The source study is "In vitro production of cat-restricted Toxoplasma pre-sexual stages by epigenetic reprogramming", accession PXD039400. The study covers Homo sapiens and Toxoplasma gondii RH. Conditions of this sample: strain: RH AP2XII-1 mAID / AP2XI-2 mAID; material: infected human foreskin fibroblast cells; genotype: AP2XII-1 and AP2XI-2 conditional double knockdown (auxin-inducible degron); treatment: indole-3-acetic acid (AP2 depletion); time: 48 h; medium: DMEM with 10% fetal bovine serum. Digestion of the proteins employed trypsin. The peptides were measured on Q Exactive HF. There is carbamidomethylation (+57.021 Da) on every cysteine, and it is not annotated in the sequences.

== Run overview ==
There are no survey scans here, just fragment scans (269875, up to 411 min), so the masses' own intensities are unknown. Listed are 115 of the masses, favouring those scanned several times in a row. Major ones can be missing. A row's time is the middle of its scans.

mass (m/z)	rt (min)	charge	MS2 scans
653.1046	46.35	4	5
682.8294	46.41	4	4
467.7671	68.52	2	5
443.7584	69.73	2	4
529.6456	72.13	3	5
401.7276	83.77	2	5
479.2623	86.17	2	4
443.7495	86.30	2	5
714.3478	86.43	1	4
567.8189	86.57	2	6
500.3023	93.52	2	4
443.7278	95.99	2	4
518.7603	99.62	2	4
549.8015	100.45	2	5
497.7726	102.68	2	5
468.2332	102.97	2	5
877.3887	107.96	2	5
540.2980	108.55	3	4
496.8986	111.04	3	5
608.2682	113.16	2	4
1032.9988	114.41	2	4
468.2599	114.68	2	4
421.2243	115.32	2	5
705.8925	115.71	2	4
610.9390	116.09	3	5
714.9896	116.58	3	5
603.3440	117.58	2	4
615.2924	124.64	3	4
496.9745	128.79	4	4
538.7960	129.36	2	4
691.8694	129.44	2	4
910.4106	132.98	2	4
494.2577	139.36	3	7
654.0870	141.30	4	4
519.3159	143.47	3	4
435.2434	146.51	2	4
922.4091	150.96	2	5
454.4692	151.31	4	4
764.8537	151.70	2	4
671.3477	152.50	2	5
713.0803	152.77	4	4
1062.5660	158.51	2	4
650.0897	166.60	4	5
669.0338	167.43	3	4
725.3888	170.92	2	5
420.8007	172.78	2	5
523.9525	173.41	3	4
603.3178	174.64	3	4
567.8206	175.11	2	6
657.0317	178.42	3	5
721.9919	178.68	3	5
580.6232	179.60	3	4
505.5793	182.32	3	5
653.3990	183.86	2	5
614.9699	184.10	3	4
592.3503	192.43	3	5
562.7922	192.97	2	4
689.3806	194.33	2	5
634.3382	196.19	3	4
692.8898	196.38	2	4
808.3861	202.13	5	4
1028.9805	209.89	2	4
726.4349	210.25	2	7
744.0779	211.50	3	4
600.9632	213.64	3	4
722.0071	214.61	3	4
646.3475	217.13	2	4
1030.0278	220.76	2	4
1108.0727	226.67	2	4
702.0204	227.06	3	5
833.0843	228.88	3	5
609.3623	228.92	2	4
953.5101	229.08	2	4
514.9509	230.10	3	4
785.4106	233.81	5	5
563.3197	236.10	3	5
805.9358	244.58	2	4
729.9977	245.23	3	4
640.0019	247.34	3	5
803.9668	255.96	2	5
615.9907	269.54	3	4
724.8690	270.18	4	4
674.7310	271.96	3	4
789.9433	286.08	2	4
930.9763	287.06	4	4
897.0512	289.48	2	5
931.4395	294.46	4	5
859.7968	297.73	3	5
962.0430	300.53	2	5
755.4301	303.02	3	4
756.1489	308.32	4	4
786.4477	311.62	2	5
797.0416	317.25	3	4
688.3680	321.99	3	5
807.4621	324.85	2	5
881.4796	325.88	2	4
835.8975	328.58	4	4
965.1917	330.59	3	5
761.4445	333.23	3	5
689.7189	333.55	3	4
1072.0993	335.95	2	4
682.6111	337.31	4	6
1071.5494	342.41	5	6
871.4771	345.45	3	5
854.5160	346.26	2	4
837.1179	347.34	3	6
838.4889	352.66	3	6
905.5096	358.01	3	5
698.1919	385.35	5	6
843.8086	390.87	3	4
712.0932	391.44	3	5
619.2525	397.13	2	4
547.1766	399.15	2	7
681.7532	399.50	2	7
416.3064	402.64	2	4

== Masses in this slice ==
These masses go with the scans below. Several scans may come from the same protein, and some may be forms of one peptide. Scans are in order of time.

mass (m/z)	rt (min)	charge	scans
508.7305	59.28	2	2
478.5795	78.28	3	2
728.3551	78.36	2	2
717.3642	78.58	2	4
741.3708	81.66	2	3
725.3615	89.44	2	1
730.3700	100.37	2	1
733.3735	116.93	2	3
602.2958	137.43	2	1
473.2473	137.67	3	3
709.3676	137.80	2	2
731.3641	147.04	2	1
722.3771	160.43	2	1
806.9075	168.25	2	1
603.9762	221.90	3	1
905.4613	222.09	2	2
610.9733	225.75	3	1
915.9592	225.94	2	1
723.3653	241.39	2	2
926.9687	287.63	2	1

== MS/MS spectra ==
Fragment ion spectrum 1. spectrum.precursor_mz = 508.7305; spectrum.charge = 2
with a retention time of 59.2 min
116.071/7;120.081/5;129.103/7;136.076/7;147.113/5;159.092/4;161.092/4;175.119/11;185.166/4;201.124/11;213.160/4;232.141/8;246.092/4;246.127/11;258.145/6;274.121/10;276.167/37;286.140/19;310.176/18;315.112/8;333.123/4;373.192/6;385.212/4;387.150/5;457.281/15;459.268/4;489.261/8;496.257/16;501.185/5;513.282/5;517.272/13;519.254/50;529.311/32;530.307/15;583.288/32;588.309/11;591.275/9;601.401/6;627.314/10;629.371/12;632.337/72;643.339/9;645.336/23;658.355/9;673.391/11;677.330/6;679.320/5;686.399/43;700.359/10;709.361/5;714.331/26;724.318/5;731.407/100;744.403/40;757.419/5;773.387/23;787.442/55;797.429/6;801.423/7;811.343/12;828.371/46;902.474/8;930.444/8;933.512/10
Match: STNMSWYK
Match confidence: very strong
Peak labels:
- 129.10: y1-H2O
- 136.08: immonium Y
- 147.11: y1
- 159.09: immonium W
- 161.09: a2
- 310.18: y2
- 496.26: y3
- 583.29: y4
- 714.33: y5
- 811.34: y6-NH3
- 828.37: y6
Looks chimeric with: CLVQGLDGR, charge 2, m/z 509.27; its peaks: y1 175.12, y2 232.14, b2 274.12, b3 373.19, y5 517.27, y6 645.34, y7 744.40

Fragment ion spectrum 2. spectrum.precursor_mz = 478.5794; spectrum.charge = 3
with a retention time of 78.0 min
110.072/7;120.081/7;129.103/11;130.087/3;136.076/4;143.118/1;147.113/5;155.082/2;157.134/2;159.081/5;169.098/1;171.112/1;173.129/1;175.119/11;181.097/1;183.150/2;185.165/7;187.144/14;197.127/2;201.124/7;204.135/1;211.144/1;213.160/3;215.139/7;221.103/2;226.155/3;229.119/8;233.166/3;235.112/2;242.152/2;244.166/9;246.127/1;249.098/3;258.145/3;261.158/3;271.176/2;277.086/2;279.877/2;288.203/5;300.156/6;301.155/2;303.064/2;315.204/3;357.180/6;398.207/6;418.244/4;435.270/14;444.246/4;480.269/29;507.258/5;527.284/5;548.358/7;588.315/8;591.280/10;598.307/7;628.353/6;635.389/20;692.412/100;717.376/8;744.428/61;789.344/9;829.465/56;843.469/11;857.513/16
Match: TLVEALDTM[Oxidation]EAPK
Match confidence: strong
Peak labels:
- 129.10: y1-H2O
- 130.09: y1-NH3
- 147.11: y1
- 187.14: a2
- 197.13: b2-H2O
- 215.14: b2
- 226.16: y2-H2O
- 244.17: y2
- 315.20: y3
- 444.25: y4
- 527.28: y5-CH4SO
- 591.28: y5
- 789.34: y7-H2O
Looks chimeric with: LKGEM[Oxidation]M[Oxidation]DLQHGSLFLR, charge 4, m/z 477.49; its peaks: y1 175.12, y2 288.20, y3 435.27, y4 548.36, y5 635.39, y6 692.41, y7 829.47

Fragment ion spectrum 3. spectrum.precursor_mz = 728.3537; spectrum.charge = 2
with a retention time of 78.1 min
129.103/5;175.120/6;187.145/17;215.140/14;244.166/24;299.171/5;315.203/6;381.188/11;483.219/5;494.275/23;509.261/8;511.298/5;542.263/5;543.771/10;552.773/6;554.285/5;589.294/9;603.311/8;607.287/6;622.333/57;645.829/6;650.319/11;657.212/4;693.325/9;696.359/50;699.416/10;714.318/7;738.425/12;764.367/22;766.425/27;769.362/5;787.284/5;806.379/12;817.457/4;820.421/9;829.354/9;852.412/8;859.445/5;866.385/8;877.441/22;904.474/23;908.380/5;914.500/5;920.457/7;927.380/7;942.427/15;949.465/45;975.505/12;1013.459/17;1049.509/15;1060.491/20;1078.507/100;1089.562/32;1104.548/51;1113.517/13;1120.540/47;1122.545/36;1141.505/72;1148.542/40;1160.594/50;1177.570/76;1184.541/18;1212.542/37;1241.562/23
Compared with scan 2, this peptide measures about 21.98 Da heavier. Shared peaks include that scan's b2, y2 and y3.
Match: TLVEALDTM[Oxidation]EAPK, carrying a sodium ion in place of a proton (+21.982 Da) at an undetermined site
Match confidence: strong
Peak labels:
- 129.10: y1-H2O
- 187.15: a2
- 215.14: b2
- 244.17: y2
- 315.20: y3
- 696.36: precursor-CH4SO++
- 714.32: y6
- 942.43: y8
- 949.47: y9-CH4SO
- 1013.46: y9
- 1078.51: y10-CH4SO
- 1113.52: a10
- 1141.51: b10
- 1148.54: b11-CH4SO
- 1177.57: y11-CH4SO
- 1212.54: b11
- 1241.56: y11

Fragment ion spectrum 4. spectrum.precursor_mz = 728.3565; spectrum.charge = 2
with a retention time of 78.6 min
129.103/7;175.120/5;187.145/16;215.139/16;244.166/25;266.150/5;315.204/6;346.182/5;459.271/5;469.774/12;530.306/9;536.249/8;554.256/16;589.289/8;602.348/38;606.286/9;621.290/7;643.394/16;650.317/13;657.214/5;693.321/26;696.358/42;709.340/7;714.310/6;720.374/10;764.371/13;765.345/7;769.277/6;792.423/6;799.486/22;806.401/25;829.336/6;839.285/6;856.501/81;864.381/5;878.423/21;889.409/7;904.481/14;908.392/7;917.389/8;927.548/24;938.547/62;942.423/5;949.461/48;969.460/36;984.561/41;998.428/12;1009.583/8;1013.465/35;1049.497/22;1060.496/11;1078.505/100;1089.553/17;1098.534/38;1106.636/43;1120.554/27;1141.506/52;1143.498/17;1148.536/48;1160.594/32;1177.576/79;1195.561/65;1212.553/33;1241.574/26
Same precursor as scan 3. Recurring here: scan 3's b10, b11, y2, y3, y6, y8, y9 and y11.
Match: TLVEALDTM[Oxidation]EAPK with a sodium ion in place of a proton (+21.982 Da); the site is not settled
Match confidence: strong
Peak labels:
- 129.10: y1-H2O
- 187.15: a2
- 215.14: b2
- 244.17: y2
- 315.20: y3
- 589.29: y11-CH4SO++
- 621.29: y11++
- 650.32: y6-CH4SO
- 696.36: precursor-CH4SO++
- 714.31: y6
- 765.35: y7-CH4SO
- 829.34: y7
- 878.42: y8-CH4SO
- 942.42: y8
- 949.46: y9-CH4SO
- 1013.47: y9
- 1078.51: y10-CH4SO
- 1141.51: b10
- 1177.58: y11-CH4SO
- 1212.55: b11
- 1241.57: y11

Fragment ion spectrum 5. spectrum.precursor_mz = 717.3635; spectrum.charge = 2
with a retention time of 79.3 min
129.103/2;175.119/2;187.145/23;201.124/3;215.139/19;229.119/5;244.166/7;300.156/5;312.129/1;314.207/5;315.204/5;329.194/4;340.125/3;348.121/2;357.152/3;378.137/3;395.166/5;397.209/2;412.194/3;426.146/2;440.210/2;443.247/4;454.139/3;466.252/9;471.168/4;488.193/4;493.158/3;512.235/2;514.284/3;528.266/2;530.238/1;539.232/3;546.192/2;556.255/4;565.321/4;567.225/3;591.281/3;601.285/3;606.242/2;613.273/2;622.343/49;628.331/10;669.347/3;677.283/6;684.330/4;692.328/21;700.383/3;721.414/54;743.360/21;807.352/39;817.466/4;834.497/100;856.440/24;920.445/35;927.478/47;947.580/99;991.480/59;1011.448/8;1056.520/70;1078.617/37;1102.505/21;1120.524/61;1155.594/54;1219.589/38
Same neutral mass as scan 2, in a different charge state. The peaks in common include scan 2's b2, y2, y3 and y5.
Match: TLVEALDTM[Oxidation]EAPK
Match confidence: very strong
Peak labels:
- 129.10: y1-H2O
- 187.15: a2
- 215.14: b2
- 244.17: y2
- 300.16: internal VEA
- 314.21: b3
- 315.20: y3
- 348.12: internal M[Oxidation]EA
- 443.25: b4
- 493.16: internal DTM[Oxidation]E
- 514.28: b5
- 591.28: y5
- 601.29: y11-H2O++
- 628.33: y6-CH4SO
- 692.33: y6
- 743.36: y7-CH4SO
- 807.35: y7
- 856.44: y8-CH4SO
- 920.45: y8
- 927.48: y9-CH4SO
- 991.48: y9
- 1056.52: y10-CH4SO
- 1102.51: y10-H2O
- 1120.52: y10
- 1155.59: y11-CH4SO
- 1219.59: y11

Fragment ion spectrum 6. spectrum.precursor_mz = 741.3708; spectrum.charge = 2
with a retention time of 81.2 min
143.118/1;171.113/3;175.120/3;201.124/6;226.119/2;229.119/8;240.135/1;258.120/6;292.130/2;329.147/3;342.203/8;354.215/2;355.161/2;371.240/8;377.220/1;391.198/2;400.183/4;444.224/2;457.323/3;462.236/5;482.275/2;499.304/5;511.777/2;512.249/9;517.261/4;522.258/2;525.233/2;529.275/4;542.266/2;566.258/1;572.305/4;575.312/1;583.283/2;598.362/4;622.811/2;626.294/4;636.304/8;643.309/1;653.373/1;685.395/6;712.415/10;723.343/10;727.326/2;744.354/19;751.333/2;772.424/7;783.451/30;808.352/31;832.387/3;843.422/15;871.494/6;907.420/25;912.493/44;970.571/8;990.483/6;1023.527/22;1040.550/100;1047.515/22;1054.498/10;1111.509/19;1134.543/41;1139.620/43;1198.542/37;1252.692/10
Match: VAISGFVGDNM[Oxidation]VEK
Match confidence: very strong
Peak labels:
- 143.12: a2
- 171.11: b2
- 292.13: internal SGF
- 391.20: internal SGFV
- 522.26: y4
- 572.31: y5-CH4SO
- 636.30: y5
- 744.35: y7-CH4SO
- 751.33: y6
- 808.35: y7
- 843.42: y8-CH4SO
- 907.42: y8
- 1047.52: y10-CH4SO
- 1054.50: y9
- 1111.51: y10
- 1134.54: y11-CH4SO
- 1198.54: y11

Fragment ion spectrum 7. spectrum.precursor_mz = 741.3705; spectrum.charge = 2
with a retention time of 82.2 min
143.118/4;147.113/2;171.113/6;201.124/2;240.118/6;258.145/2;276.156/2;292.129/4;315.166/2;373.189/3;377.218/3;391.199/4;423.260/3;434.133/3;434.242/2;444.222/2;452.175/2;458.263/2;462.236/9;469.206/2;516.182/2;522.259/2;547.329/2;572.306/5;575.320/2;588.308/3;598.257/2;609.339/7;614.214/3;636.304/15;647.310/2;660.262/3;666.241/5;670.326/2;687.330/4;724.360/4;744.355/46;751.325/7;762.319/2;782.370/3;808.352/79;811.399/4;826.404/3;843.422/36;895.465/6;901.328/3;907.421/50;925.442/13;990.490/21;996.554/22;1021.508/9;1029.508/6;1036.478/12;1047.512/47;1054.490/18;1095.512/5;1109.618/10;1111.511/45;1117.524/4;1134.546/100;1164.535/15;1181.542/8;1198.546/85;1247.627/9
The same precursor as scan 6. Shared peaks include that scan's y4, y5, y6, y7, y8, y9, y10 and y11.
Match: VAISGFVGDNM[Oxidation]VEK
Match confidence: very strong
Peak labels:
- 143.12: a2
- 147.11: y1
- 171.11: b2
- 201.12: internal IS
- 258.15: y2-H2O
- 276.16: y2
- 292.13: internal SGF
- 391.20: internal SGFV
- 434.13: internal GDNM[Oxidation]
- 458.26: y4-CH4SO
- 522.26: y4
- 547.33: a6
- 572.31: y5-CH4SO
- 575.32: b6
- 636.30: y5
- 647.31: y12-H2O++
- 687.33: y6-CH4SO
- 744.36: y7-CH4SO
- 751.33: y6
- 808.35: y7
- 843.42: y8-CH4SO
- 907.42: y8
- 990.49: y9-CH4SO
- 1036.48: y9-H2O
- 1047.51: y10-CH4SO
- 1054.49: y9
- 1111.51: y10
- 1134.55: y11-CH4SO
- 1198.55: y11
- 1247.63: y12-CH4SO

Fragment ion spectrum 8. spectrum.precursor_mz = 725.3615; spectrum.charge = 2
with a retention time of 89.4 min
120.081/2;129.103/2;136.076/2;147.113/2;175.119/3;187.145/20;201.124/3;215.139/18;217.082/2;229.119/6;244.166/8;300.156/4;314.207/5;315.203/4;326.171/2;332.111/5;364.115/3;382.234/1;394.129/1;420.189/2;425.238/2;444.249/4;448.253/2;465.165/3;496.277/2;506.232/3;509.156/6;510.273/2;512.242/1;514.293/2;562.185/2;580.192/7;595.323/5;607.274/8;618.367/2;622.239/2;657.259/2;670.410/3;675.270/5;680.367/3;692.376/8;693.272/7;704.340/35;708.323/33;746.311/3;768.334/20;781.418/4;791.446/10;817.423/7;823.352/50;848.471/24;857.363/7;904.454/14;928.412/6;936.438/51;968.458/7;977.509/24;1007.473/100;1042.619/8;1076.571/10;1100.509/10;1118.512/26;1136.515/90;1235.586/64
Against scan 2, the neutral mass is about 15.99 Da heavier. Shared peaks include that scan's b2, y1, y2, y3 and y4. Moved by the same mass: that scan's y5 to 607.27.
Match: TLVEALDTM[Dioxidation]EAPK
Match confidence: strong
Peak labels:
- 129.10: y1-H2O
- 147.11: y1
- 187.15: a2
- 201.12: internal VE-CO
- 215.14: b2
- 217.08: internal DT
- 229.12: internal VE
- 244.17: y2
- 300.16: internal VEA
- 314.21: b3
- 315.20: y3
- 364.12: internal M[Dioxidation]EA
- 394.13: internal TM[Dioxidation]E
- 425.24: b4-H2O
- 444.25: y4
- 465.17: internal TM[Dioxidation]EA
- 496.28: b5-H2O
- 509.16: internal DTM[Dioxidation]E
- 514.29: b5
- 607.27: y5
- 708.32: y6
- 823.35: y7
- 936.44: y8
- 1007.47: y9
- 1118.51: y10-H2O
- 1136.52: y10
- 1235.59: y11

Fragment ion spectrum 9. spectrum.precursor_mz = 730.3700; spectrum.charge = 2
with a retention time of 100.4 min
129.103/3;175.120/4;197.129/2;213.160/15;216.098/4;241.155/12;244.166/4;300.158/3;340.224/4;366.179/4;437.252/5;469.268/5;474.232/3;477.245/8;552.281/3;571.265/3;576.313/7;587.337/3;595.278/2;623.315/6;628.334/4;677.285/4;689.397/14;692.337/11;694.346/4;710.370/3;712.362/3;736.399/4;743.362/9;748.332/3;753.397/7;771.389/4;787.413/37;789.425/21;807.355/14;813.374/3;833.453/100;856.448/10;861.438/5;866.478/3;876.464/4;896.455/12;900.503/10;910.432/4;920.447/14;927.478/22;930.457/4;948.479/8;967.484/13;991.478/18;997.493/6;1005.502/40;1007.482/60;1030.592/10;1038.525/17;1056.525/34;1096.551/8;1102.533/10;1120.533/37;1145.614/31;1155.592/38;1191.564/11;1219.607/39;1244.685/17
Against scan 5, this peptide measures about 26.01 Da heavier. Recurring here: scan 5's y2, y6, y7, y8, y9, y10 and y11. Shifted by that mass: scan 5's b2 to 241.16, b3 to 340.22, b4 to 469.27.
Match: [Delta:H(2)C(2)]-TLVEALDTM[Oxidation]EAPK
Match confidence: moderate
Peak labels:
- 129.10: y1-H2O
- 213.16: a2
- 241.16: b2
- 244.17: y2
- 300.16: internal VEA
- 340.22: b3
- 469.27: b4
- 628.33: y6-CH4SO
- 692.34: y6
- 743.36: y7-CH4SO
- 807.36: y7
- 856.45: y8-CH4SO
- 920.45: y8
- 927.48: y9-CH4SO
- 991.48: y9
- 1056.53: y10-CH4SO
- 1120.53: y10
- 1155.59: y11-CH4SO
- 1219.61: y11

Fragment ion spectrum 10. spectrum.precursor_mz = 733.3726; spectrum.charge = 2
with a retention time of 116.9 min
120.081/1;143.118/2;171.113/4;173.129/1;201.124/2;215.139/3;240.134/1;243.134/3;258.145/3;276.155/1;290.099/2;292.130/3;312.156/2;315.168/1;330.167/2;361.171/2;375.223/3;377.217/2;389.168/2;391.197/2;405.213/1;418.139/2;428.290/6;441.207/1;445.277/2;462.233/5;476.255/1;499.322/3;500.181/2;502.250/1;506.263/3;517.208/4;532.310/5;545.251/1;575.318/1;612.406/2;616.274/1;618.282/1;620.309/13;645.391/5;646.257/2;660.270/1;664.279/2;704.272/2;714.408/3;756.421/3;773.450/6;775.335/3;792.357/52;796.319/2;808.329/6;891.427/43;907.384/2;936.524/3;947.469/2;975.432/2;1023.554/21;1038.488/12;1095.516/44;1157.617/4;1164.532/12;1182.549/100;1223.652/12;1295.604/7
Compared with scan 7, the neutral mass is about 16.00 Da lighter. Shared peaks include scan 7's b2, b6 and y2. Shifted by that mass: that scan's y4 to 506.26, y5 to 620.31, y7 to 792.36, y8 to 891.43, y9 to 1038.49.
Match: VAISGFVGDNMVEK
Match confidence: very strong
Peak labels:
- 120.08: immonium F
- 143.12: a2
- 171.11: b2
- 173.13: internal IS-CO
- 201.12: internal IS
- 258.15: y2-H2O
- 276.16: y2
- 292.13: internal SGF
- 375.22: y3
- 391.20: internal SGFV
- 405.21: internal ISGF
- 418.14: internal GDNM
- 506.26: y4
- 575.32: b6
- 620.31: y5
- 775.34: y7-NH3
- 792.36: y7
- 891.43: y8
- 1038.49: y9
- 1095.52: y10
- 1164.53: y11-H2O
- 1182.55: y11

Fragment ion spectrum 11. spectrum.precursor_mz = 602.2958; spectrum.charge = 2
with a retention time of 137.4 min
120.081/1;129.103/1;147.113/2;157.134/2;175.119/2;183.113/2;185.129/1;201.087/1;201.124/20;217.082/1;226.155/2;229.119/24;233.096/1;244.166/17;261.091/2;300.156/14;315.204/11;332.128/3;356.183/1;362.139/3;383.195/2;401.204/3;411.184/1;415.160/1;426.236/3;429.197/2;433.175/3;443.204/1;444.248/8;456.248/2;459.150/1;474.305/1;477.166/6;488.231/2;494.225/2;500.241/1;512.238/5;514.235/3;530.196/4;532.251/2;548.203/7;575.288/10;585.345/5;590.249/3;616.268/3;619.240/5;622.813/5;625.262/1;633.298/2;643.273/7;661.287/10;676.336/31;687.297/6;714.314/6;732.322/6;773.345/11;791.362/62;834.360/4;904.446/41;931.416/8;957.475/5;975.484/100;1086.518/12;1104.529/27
Relative to scan 2, this peptide measures about 230.14 Da lighter. Shared peaks include that scan's y1, y2, y3 and y4.
Match: VEALDTMEAPK
Match confidence: strong
Peak labels:
- 129.10: y1-H2O
- 147.11: y1
- 157.13: internal AL-CO
- 185.13: internal AL
- 201.09: internal EA
- 201.12: a2
- 217.08: internal DT
- 226.16: y2-H2O
- 229.12: b2
- 233.10: internal TM
- 244.17: y2
- 261.09: internal ME
- 300.16: b3
- 315.20: y3
- 332.13: internal MEA
- 362.14: internal TME
- 401.20: internal ALDT
- 426.24: y4-H2O
- 429.20: internal EALD
- 433.18: internal TMEA
- 444.25: y4
- 477.17: internal DTME
- 575.29: y5
- 676.34: y6
- 773.35: y7-H2O
- 791.36: y7
- 904.45: y8
- 957.48: y9-H2O
- 975.48: y9
- 1086.52: y10-H2O
- 1104.53: y10

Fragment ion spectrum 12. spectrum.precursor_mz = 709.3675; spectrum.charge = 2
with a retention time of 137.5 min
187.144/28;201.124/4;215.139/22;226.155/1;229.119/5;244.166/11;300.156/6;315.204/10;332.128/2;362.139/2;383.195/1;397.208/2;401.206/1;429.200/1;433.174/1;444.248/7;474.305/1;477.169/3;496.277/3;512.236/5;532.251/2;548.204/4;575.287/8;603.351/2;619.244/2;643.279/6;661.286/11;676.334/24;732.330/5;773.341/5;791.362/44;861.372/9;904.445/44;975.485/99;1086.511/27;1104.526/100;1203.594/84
Compared with scan 5, the neutral mass is about 15.99 Da lighter. The peaks in common include that scan's b2, y2 and y3. Moved by the same mass: that scan's y5 to 575.29, y6 to 676.33, y7 to 791.36, y8 to 904.45, y9 to 975.49.
Match: TLVEALDTMEAPK
Match confidence: very strong
Peak labels:
- 187.14: a2
- 201.12: internal VE-CO
- 215.14: b2
- 226.16: y2-H2O
- 229.12: internal VE
- 244.17: y2
- 300.16: internal VEA
- 315.20: y3
- 332.13: internal MEA
- 362.14: internal TME
- 401.21: internal ALDT
- 429.20: internal EALD
- 433.17: internal TMEA
- 444.25: y4
- 477.17: internal DTME
- 496.28: b5-H2O
- 575.29: y5
- 676.33: y6
- 791.36: y7
- 904.45: y8
- 975.49: y9
- 1086.51: y10-H2O
- 1104.53: y10
- 1203.59: y11

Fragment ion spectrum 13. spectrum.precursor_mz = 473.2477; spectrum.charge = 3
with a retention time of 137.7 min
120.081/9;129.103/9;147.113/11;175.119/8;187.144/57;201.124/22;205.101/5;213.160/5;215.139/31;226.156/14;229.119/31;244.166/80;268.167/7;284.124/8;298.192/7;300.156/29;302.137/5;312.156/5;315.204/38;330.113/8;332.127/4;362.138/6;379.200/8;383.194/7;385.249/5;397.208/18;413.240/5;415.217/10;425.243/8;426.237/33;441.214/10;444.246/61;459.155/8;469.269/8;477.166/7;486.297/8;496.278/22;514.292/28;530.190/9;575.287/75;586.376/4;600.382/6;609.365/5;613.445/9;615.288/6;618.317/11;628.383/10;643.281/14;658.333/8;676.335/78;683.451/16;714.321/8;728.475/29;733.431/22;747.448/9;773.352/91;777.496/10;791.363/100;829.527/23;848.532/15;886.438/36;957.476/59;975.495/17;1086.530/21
The same neutral mass as scan 12, in a different charge state and at about the same time. The peaks in common include scan 12's b2, y2, y3, y4, y5, y6 and y7.
Match: TLVEALDTMEAPK
Match confidence: very strong
Peak labels:
- 129.10: y1-H2O
- 147.11: y1
- 187.14: a2
- 201.12: internal VE-CO
- 213.16: internal LV
- 215.14: b2
- 226.16: y2-H2O
- 229.12: internal VE
- 244.17: y2
- 300.16: internal VEA
- 315.20: y3
- 332.13: internal MEA
- 362.14: internal TME
- 413.24: internal LVEA
- 425.24: b4-H2O
- 426.24: y4-H2O
- 444.25: y4
- 477.17: internal DTME
- 486.30: a5
- 496.28: b5-H2O
- 514.29: b5
- 575.29: y5
- 609.37: b6-H2O
- 676.34: y6
- 773.35: y7-H2O
- 791.36: y7
- 886.44: y8-H2O
- 957.48: y9-H2O

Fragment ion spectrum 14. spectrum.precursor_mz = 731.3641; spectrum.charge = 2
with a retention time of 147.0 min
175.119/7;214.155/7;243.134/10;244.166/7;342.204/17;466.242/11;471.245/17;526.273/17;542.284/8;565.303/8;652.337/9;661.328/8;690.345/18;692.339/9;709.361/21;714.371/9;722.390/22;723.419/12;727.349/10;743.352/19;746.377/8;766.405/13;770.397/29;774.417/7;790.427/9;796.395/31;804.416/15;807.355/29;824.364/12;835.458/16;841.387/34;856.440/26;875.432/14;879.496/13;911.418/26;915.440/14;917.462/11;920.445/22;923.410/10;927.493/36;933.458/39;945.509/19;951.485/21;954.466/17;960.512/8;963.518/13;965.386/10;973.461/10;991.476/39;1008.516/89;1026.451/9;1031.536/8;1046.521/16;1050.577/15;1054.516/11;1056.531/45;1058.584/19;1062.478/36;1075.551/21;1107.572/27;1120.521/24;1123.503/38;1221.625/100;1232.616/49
Compared with scan 5, the neutral mass is about 28.00 Da heavier. Recurring here: scan 5's y2, y6, y7, y8, y9 and y10. Shifted by that mass: scan 5's b2 to 243.13, b3 to 342.20, b4 to 471.25, b5 to 542.28.
Match: [Formyl]-TLVEALDTM[Oxidation]EAPK
Match confidence: strong
Peak labels:
- 243.13: b2
- 244.17: y2
- 342.20: b3
- 471.25: b4
- 542.28: b5
- 692.34: y6
- 770.40: b7
- 807.36: y7
- 856.44: y8-CH4SO
- 920.45: y8
- 973.46: y9-H2O
- 991.48: y9
- 1120.52: y10

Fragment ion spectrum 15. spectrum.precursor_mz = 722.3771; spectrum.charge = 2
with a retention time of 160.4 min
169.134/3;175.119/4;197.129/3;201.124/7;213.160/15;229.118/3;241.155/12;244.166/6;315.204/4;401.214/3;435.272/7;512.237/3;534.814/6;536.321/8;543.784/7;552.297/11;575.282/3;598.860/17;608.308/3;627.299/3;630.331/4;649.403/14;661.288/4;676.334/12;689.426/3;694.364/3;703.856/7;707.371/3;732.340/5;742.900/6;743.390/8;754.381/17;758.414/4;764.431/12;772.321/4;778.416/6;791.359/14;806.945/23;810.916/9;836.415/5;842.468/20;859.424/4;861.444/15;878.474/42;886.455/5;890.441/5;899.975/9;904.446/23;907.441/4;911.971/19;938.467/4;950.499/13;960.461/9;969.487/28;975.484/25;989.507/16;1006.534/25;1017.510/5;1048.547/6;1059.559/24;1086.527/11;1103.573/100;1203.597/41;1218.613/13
Relative to scan 13, the neutral mass is about 26.02 Da heavier. Recurring here: that scan's y2, y3, y5, y6 and y7. Shifted by that mass: scan 13's b2 to 241.16.
Match: [Delta:H(2)C(2)]-TLVEALDTMEAPK
Match confidence: moderate
Peak labels:
- 213.16: a2
- 241.16: b2
- 244.17: y2
- 315.20: y3
- 575.28: y5
- 676.33: y6
- 791.36: y7
- 904.45: y8
- 975.48: y9
- 1203.60: y11

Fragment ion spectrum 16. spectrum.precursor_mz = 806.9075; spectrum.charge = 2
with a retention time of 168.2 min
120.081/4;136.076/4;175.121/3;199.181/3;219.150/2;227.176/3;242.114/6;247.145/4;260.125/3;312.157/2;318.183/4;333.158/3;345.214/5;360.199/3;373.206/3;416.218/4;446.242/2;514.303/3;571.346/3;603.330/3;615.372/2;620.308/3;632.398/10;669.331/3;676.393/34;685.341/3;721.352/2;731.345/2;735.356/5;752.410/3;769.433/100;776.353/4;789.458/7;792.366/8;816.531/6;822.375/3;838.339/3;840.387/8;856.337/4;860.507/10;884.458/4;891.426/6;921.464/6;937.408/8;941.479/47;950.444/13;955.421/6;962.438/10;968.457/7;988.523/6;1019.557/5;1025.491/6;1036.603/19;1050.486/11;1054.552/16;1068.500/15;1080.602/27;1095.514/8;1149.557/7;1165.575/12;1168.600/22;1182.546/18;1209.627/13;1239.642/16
Compared with scan 10, this peptide measures about 147.07 Da heavier. Shared peaks include scan 10's y5, y8, y10 and y11. Shifted by that mass: that scan's b2 to 318.18 (b3 here).
Match: FVAISGFVGDNMVEK
Match confidence: strong
Peak labels:
- 120.08: immonium F
- 219.15: a2
- 247.15: b2
- 318.18: b3
- 620.31: y5
- 891.43: y8
- 1095.51: y10
- 1182.55: y11

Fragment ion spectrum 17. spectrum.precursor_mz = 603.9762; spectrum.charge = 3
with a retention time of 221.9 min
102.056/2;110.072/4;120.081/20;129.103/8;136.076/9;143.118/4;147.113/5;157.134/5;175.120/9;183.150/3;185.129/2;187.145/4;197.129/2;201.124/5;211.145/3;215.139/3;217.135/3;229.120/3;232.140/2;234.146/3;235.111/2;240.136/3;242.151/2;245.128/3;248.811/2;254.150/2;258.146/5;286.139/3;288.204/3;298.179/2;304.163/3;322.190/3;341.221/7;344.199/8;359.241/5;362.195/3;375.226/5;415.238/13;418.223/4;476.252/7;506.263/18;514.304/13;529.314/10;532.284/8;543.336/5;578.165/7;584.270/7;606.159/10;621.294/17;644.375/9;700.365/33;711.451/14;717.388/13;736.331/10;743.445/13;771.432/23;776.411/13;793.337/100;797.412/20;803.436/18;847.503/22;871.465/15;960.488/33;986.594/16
Match: VPFVAISGFVGDN[Deamidated]MVEK
Match confidence: very strong
Peak labels:
- 102.06: immonium E
- 120.08: immonium F
- 129.10: y1-H2O
- 147.11: y1
- 197.13: b2
- 258.15: y2-H2O
- 344.20: b3
- 375.23: y3
- 415.24: internal PFVA
- 506.26: y4
- 514.30: b5
- 621.29: y5
- 736.33: y6
- 743.45: a8
- 771.43: b8
- 793.34: y7

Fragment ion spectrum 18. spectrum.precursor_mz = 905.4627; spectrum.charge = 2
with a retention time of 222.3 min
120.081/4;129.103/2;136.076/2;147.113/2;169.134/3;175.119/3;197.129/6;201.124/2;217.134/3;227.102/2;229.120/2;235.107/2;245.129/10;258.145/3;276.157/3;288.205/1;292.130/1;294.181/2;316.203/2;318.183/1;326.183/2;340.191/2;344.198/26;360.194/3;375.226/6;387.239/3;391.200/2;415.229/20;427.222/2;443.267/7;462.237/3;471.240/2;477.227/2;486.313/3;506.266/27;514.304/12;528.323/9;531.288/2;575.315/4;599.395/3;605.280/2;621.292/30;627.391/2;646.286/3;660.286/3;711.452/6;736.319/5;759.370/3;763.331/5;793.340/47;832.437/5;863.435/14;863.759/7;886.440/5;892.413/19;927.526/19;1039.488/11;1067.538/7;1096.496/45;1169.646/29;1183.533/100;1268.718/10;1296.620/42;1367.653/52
The same neutral mass as scan 17, at another charge and at about the same time. The peaks in common include scan 17's b3, b5, y1, y3, y4, y5, y6 and y7.
Match: VPFVAISGFVGDN[Deamidated]MVEK
Match confidence: very strong
Peak labels:
- 120.08: immonium F
- 129.10: y1-H2O
- 147.11: y1
- 169.13: a2
- 197.13: b2
- 201.12: internal IS
- 217.13: internal PF-CO
- 229.12: internal VE
- 245.13: internal PF
- 258.15: y2-H2O
- 276.16: y2
- 292.13: internal SGF
- 316.20: a3
- 318.18: internal FVA
- 326.18: b3-H2O
- 344.20: b3
- 375.23: y3
- 391.20: internal SGFV
- 443.27: b4
- 486.31: a5
- 506.27: y4
- 514.30: b5
- 528.32: internal PFVAI
- 599.40: a6
- 621.29: y5
- 627.39: b6
- 736.32: y6
- 793.34: y7
- 892.41: y8
- 1039.49: y9
- 1096.50: y10
- 1183.53: y11
- 1296.62: y12
- 1367.65: y13

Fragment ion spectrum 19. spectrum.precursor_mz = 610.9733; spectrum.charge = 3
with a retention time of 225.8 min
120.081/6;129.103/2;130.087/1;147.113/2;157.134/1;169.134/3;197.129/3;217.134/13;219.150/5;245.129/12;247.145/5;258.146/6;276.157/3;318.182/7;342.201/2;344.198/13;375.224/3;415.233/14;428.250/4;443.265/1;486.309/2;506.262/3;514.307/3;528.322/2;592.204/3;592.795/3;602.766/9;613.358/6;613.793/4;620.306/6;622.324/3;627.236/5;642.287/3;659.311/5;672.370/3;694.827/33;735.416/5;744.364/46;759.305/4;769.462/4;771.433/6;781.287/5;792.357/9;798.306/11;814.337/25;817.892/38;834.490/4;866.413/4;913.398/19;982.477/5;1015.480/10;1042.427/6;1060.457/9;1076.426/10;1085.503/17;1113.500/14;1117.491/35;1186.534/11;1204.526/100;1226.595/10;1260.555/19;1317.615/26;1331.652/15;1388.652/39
Compared with scan 18, the neutral mass is about 20.99 Da heavier. Recurring here: that scan's b2, b3, b4, b5, y1, y2, y3 and y4. Shifted by that mass: that scan's y7 to 814.34, y8 to 913.40, y9 to 1060.46, y10 to 1117.49, y11 to 1204.53.
Match: VPFVAISGFVGDNMVEK, carrying a sodium ion in place of a proton (+21.982 Da) at an undetermined site
Match confidence: strong
Peak labels:
- 120.08: immonium F
- 129.10: y1-H2O
- 130.09: y1-NH3
- 147.11: y1
- 169.13: a2
- 197.13: b2
- 217.13: internal PF-CO
- 219.15: internal FV-CO
- 245.13: internal PF
- 247.15: internal FV
- 258.15: y2-H2O
- 276.16: y2
- 318.18: internal FVA
- 344.20: b3
- 375.22: y3
- 415.23: internal PFVA
- 443.27: b4
- 486.31: a5
- 506.26: y4
- 514.31: b5
- 602.77: y11++
- 620.31: y5
- 659.31: y12++
- 694.83: y13++
- 744.36: y14++
- 771.43: b8
- 814.34: y7
- 817.89: y15++
- 866.41: y16++
- 913.40: y8
- 1060.46: y9
- 1117.49: y10
- 1186.53: y11-H2O
- 1204.53: y11
- 1317.62: y12
- 1388.65: y13

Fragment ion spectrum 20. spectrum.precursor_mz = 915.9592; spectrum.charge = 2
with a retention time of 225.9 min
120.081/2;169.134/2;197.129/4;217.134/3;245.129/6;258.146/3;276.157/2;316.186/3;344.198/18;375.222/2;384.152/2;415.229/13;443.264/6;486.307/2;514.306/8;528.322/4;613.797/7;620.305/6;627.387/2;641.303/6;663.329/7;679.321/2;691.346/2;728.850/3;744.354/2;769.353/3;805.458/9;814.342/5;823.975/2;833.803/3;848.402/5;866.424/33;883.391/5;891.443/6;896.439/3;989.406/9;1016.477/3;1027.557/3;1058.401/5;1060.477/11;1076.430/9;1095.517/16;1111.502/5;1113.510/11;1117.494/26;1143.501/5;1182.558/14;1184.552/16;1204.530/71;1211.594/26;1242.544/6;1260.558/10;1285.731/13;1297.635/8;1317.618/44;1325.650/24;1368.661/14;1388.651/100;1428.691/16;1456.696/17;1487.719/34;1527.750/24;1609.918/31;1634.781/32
The same neutral mass as scan 19, at another charge and at about the same time. Shared peaks include that scan's y7, y9, y10, y11, y12, y13, y14++ and y16++.
Match: VPFVAISGFVGDNMVEK, carrying a sodium ion in place of a proton (+21.982 Da) at an undetermined site
Match confidence: strong
Peak labels:
- 120.08: immonium F
- 169.13: a2
- 197.13: b2
- 217.13: internal PF-CO
- 245.13: internal PF
- 258.15: y2-H2O
- 276.16: y2
- 344.20: b3
- 375.22: y3
- 443.26: b4
- 486.31: a5
- 514.31: b5
- 528.32: internal PFVAI
- 620.31: y5
- 627.39: b6
- 744.35: y14++
- 814.34: y7
- 866.42: y16++
- 1060.48: y9
- 1117.49: y10
- 1204.53: y11
- 1211.59: b12
- 1317.62: y12
- 1325.65: b13
- 1388.65: y13
- 1428.69: a14
- 1456.70: b14
- 1487.72: y14
- 1634.78: y15

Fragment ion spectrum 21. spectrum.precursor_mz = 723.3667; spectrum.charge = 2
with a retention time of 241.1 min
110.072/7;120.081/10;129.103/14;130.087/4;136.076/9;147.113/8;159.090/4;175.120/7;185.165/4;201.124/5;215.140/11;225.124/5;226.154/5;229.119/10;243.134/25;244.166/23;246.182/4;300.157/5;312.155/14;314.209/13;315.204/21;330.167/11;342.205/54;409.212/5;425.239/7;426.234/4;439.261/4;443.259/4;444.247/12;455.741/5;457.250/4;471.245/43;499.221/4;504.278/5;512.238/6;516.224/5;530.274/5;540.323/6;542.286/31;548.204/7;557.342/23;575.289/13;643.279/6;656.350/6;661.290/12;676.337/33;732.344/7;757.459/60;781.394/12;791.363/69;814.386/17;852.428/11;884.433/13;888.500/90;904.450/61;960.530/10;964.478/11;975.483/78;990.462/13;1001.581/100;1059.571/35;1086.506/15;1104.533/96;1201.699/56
Compared with scan 14, this peptide measures about 15.99 Da lighter. The peaks in common include scan 14's b2, b3, b4, b5 and y2. Shifted by that mass: scan 14's y6 to 676.34, y7 to 791.36, y8 to 904.45, y9 to 975.48, y10 to 1104.53.
Match: [Formyl]-TLVEALDTMEAPK
Match confidence: strong
Peak labels:
- 129.10: y1-H2O
- 130.09: y1-NH3
- 147.11: y1
- 201.12: internal VE-CO
- 215.14: a2
- 225.12: b2-H2O
- 226.15: y2-H2O
- 229.12: internal VE
- 243.13: b2
- 244.17: y2
- 300.16: internal VEA
- 312.16: internal LDT-H2O
- 314.21: a3
- 315.20: y3
- 330.17: internal LDT
- 342.21: b3
- 426.23: y4-H2O
- 444.25: y4
- 471.25: b4
- 542.29: b5
- 575.29: y5
- 676.34: y6
- 791.36: y7
- 904.45: y8
- 975.48: y9
- 1086.51: y10-H2O
- 1104.53: y10

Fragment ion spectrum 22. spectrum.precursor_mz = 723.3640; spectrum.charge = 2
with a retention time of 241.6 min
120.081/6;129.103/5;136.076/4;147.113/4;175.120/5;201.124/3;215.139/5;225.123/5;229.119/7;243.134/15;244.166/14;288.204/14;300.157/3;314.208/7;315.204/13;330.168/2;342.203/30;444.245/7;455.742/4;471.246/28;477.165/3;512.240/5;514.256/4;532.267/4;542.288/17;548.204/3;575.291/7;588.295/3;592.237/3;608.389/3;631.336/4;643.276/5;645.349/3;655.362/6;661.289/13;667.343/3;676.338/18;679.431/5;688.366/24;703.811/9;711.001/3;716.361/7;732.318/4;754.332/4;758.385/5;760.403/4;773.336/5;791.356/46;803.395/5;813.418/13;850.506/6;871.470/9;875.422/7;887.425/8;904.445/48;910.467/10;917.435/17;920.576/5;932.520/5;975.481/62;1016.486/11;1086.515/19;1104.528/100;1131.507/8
The same precursor as scan 21. Recurring here: that scan's y3, y4, y5, y6, y7, y8, y9 and y10.
Match: [Formyl]-TLVEALDTMEAPK
Match confidence: strong
Peak labels:
- 129.10: y1-H2O
- 147.11: y1
- 201.12: internal VE-CO
- 215.14: a2
- 225.12: b2-H2O
- 229.12: internal VE
- 243.13: b2
- 244.17: y2
- 300.16: internal VEA
- 314.21: a3
- 315.20: y3
- 330.17: internal LDT
- 342.20: b3
- 444.25: y4
- 471.25: b4
- 477.17: internal DTME
- 542.29: b5
- 575.29: y5
- 655.36: b6
- 676.34: y6
- 791.36: y7
- 887.43: y8-NH3
- 904.45: y8
- 975.48: y9
- 1086.52: y10-H2O
- 1104.53: y10

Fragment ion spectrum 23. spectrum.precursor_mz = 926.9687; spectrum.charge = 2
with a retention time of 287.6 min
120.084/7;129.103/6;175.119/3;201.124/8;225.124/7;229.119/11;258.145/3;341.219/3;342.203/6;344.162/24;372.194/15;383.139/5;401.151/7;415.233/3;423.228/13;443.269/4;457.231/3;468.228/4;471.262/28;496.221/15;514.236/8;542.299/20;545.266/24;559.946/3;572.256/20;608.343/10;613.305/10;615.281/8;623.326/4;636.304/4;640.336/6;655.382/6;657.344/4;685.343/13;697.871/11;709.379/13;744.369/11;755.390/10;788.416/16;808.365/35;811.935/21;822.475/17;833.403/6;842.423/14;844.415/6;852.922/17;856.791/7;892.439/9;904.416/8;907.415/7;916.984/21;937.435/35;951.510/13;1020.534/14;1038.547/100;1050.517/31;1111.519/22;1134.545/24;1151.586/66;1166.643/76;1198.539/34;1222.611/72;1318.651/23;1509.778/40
Against scan 6, the neutral mass is about 371.20 Da heavier. Recurring here: scan 6's y5, y7, y8, y10 and y11. Moved by the same mass: scan 6's b2 to 542.30 (b5 here).
Match: [Formyl]-VPFVAISGFVGDNM[Oxidation]VEK
Match confidence: strong
Peak labels:
- 129.10: y1-H2O
- 225.12: b2
- 258.15: y2-H2O
- 372.19: b3
- 443.27: a4
- 471.26: b4
- 542.30: b5
- 636.30: y5
- 655.38: b6
- 808.37: y7
- 907.42: y8
- 1111.52: y10
- 1134.55: y11-CH4SO
- 1198.54: y11

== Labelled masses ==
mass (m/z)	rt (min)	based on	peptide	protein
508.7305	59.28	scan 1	STNMSWYK	Elongation factor 1-alpha (A0A0F7US18)
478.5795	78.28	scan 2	TLVEALDTM[Oxidation]EAPK	Elongation factor 1-alpha (A0A0F7US18)
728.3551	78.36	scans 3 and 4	TLVEALDTM[Oxidation]EAPK + a sodium ion in place of a proton (+21.982 Da) (site open)	Elongation factor 1-alpha (A0A0F7US18)
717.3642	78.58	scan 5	TLVEALDTM[Oxidation]EAPK	Elongation factor 1-alpha (A0A0F7US18)
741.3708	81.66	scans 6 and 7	VAISGFVGDNM[Oxidation]VEK	Elongation factor 1-alpha (A0A0F7US18)
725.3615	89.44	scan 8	TLVEALDTM[Dioxidation]EAPK	Elongation factor 1-alpha (A0A0F7US18)
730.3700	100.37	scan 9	[Delta:H(2)C(2)]-TLVEALDTM[Oxidation]EAPK (uncertain)	Elongation factor 1-alpha (A0A0F7US18), if the peptide is right
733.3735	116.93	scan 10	VAISGFVGDNMVEK	Elongation factor 1-alpha (A0A0F7US18)
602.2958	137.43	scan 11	VEALDTMEAPK	Elongation factor 1-alpha (A0A0F7US18)
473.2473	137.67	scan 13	TLVEALDTMEAPK	Elongation factor 1-alpha (A0A0F7US18)
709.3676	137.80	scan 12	TLVEALDTMEAPK	Elongation factor 1-alpha (A0A0F7US18)
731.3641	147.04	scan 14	[Formyl]-TLVEALDTM[Oxidation]EAPK	Elongation factor 1-alpha (A0A0F7US18)
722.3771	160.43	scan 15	[Delta:H(2)C(2)]-TLVEALDTMEAPK (uncertain)	Elongation factor 1-alpha (A0A0F7US18), if the peptide is right
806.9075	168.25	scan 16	FVAISGFVGDNMVEK	Elongation factor 1-alpha (A0A0F7US18)
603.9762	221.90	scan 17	VPFVAISGFVGDN[Deamidated]MVEK	Elongation factor 1-alpha (A0A0F7US18)
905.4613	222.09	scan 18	VPFVAISGFVGDN[Deamidated]MVEK	Elongation factor 1-alpha (A0A0F7US18)
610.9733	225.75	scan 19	VPFVAISGFVGDNMVEK with a sodium ion in place of a proton (+21.982 Da); the site is not settled	Elongation factor 1-alpha (A0A0F7US18)
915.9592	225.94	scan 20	VPFVAISGFVGDNMVEK + a sodium ion in place of a proton (+21.982 Da) (site open)	Elongation factor 1-alpha (A0A0F7US18)
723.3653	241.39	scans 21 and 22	[Formyl]-TLVEALDTMEAPK	Elongation factor 1-alpha (A0A0F7US18)
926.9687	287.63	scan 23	[Formyl]-VPFVAISGFVGDNM[Oxidation]VEK	Elongation factor 1-alpha (A0A0F7US18)

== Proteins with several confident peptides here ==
- Scans 1, 2, 3, 4, 5, 6, 7, 8, 10, 11, 12, 13, 14, 16, 17, 18, 19, 20, 21, 22 and 23: 6 peptides of Elongation factor 1-alpha (BN1205_013060, A0A0F7US18, Toxoplasma gondii). These scans cover residues 186-210 and 213-225 of its 448 residues. Scans 9 and 15 may belong here too.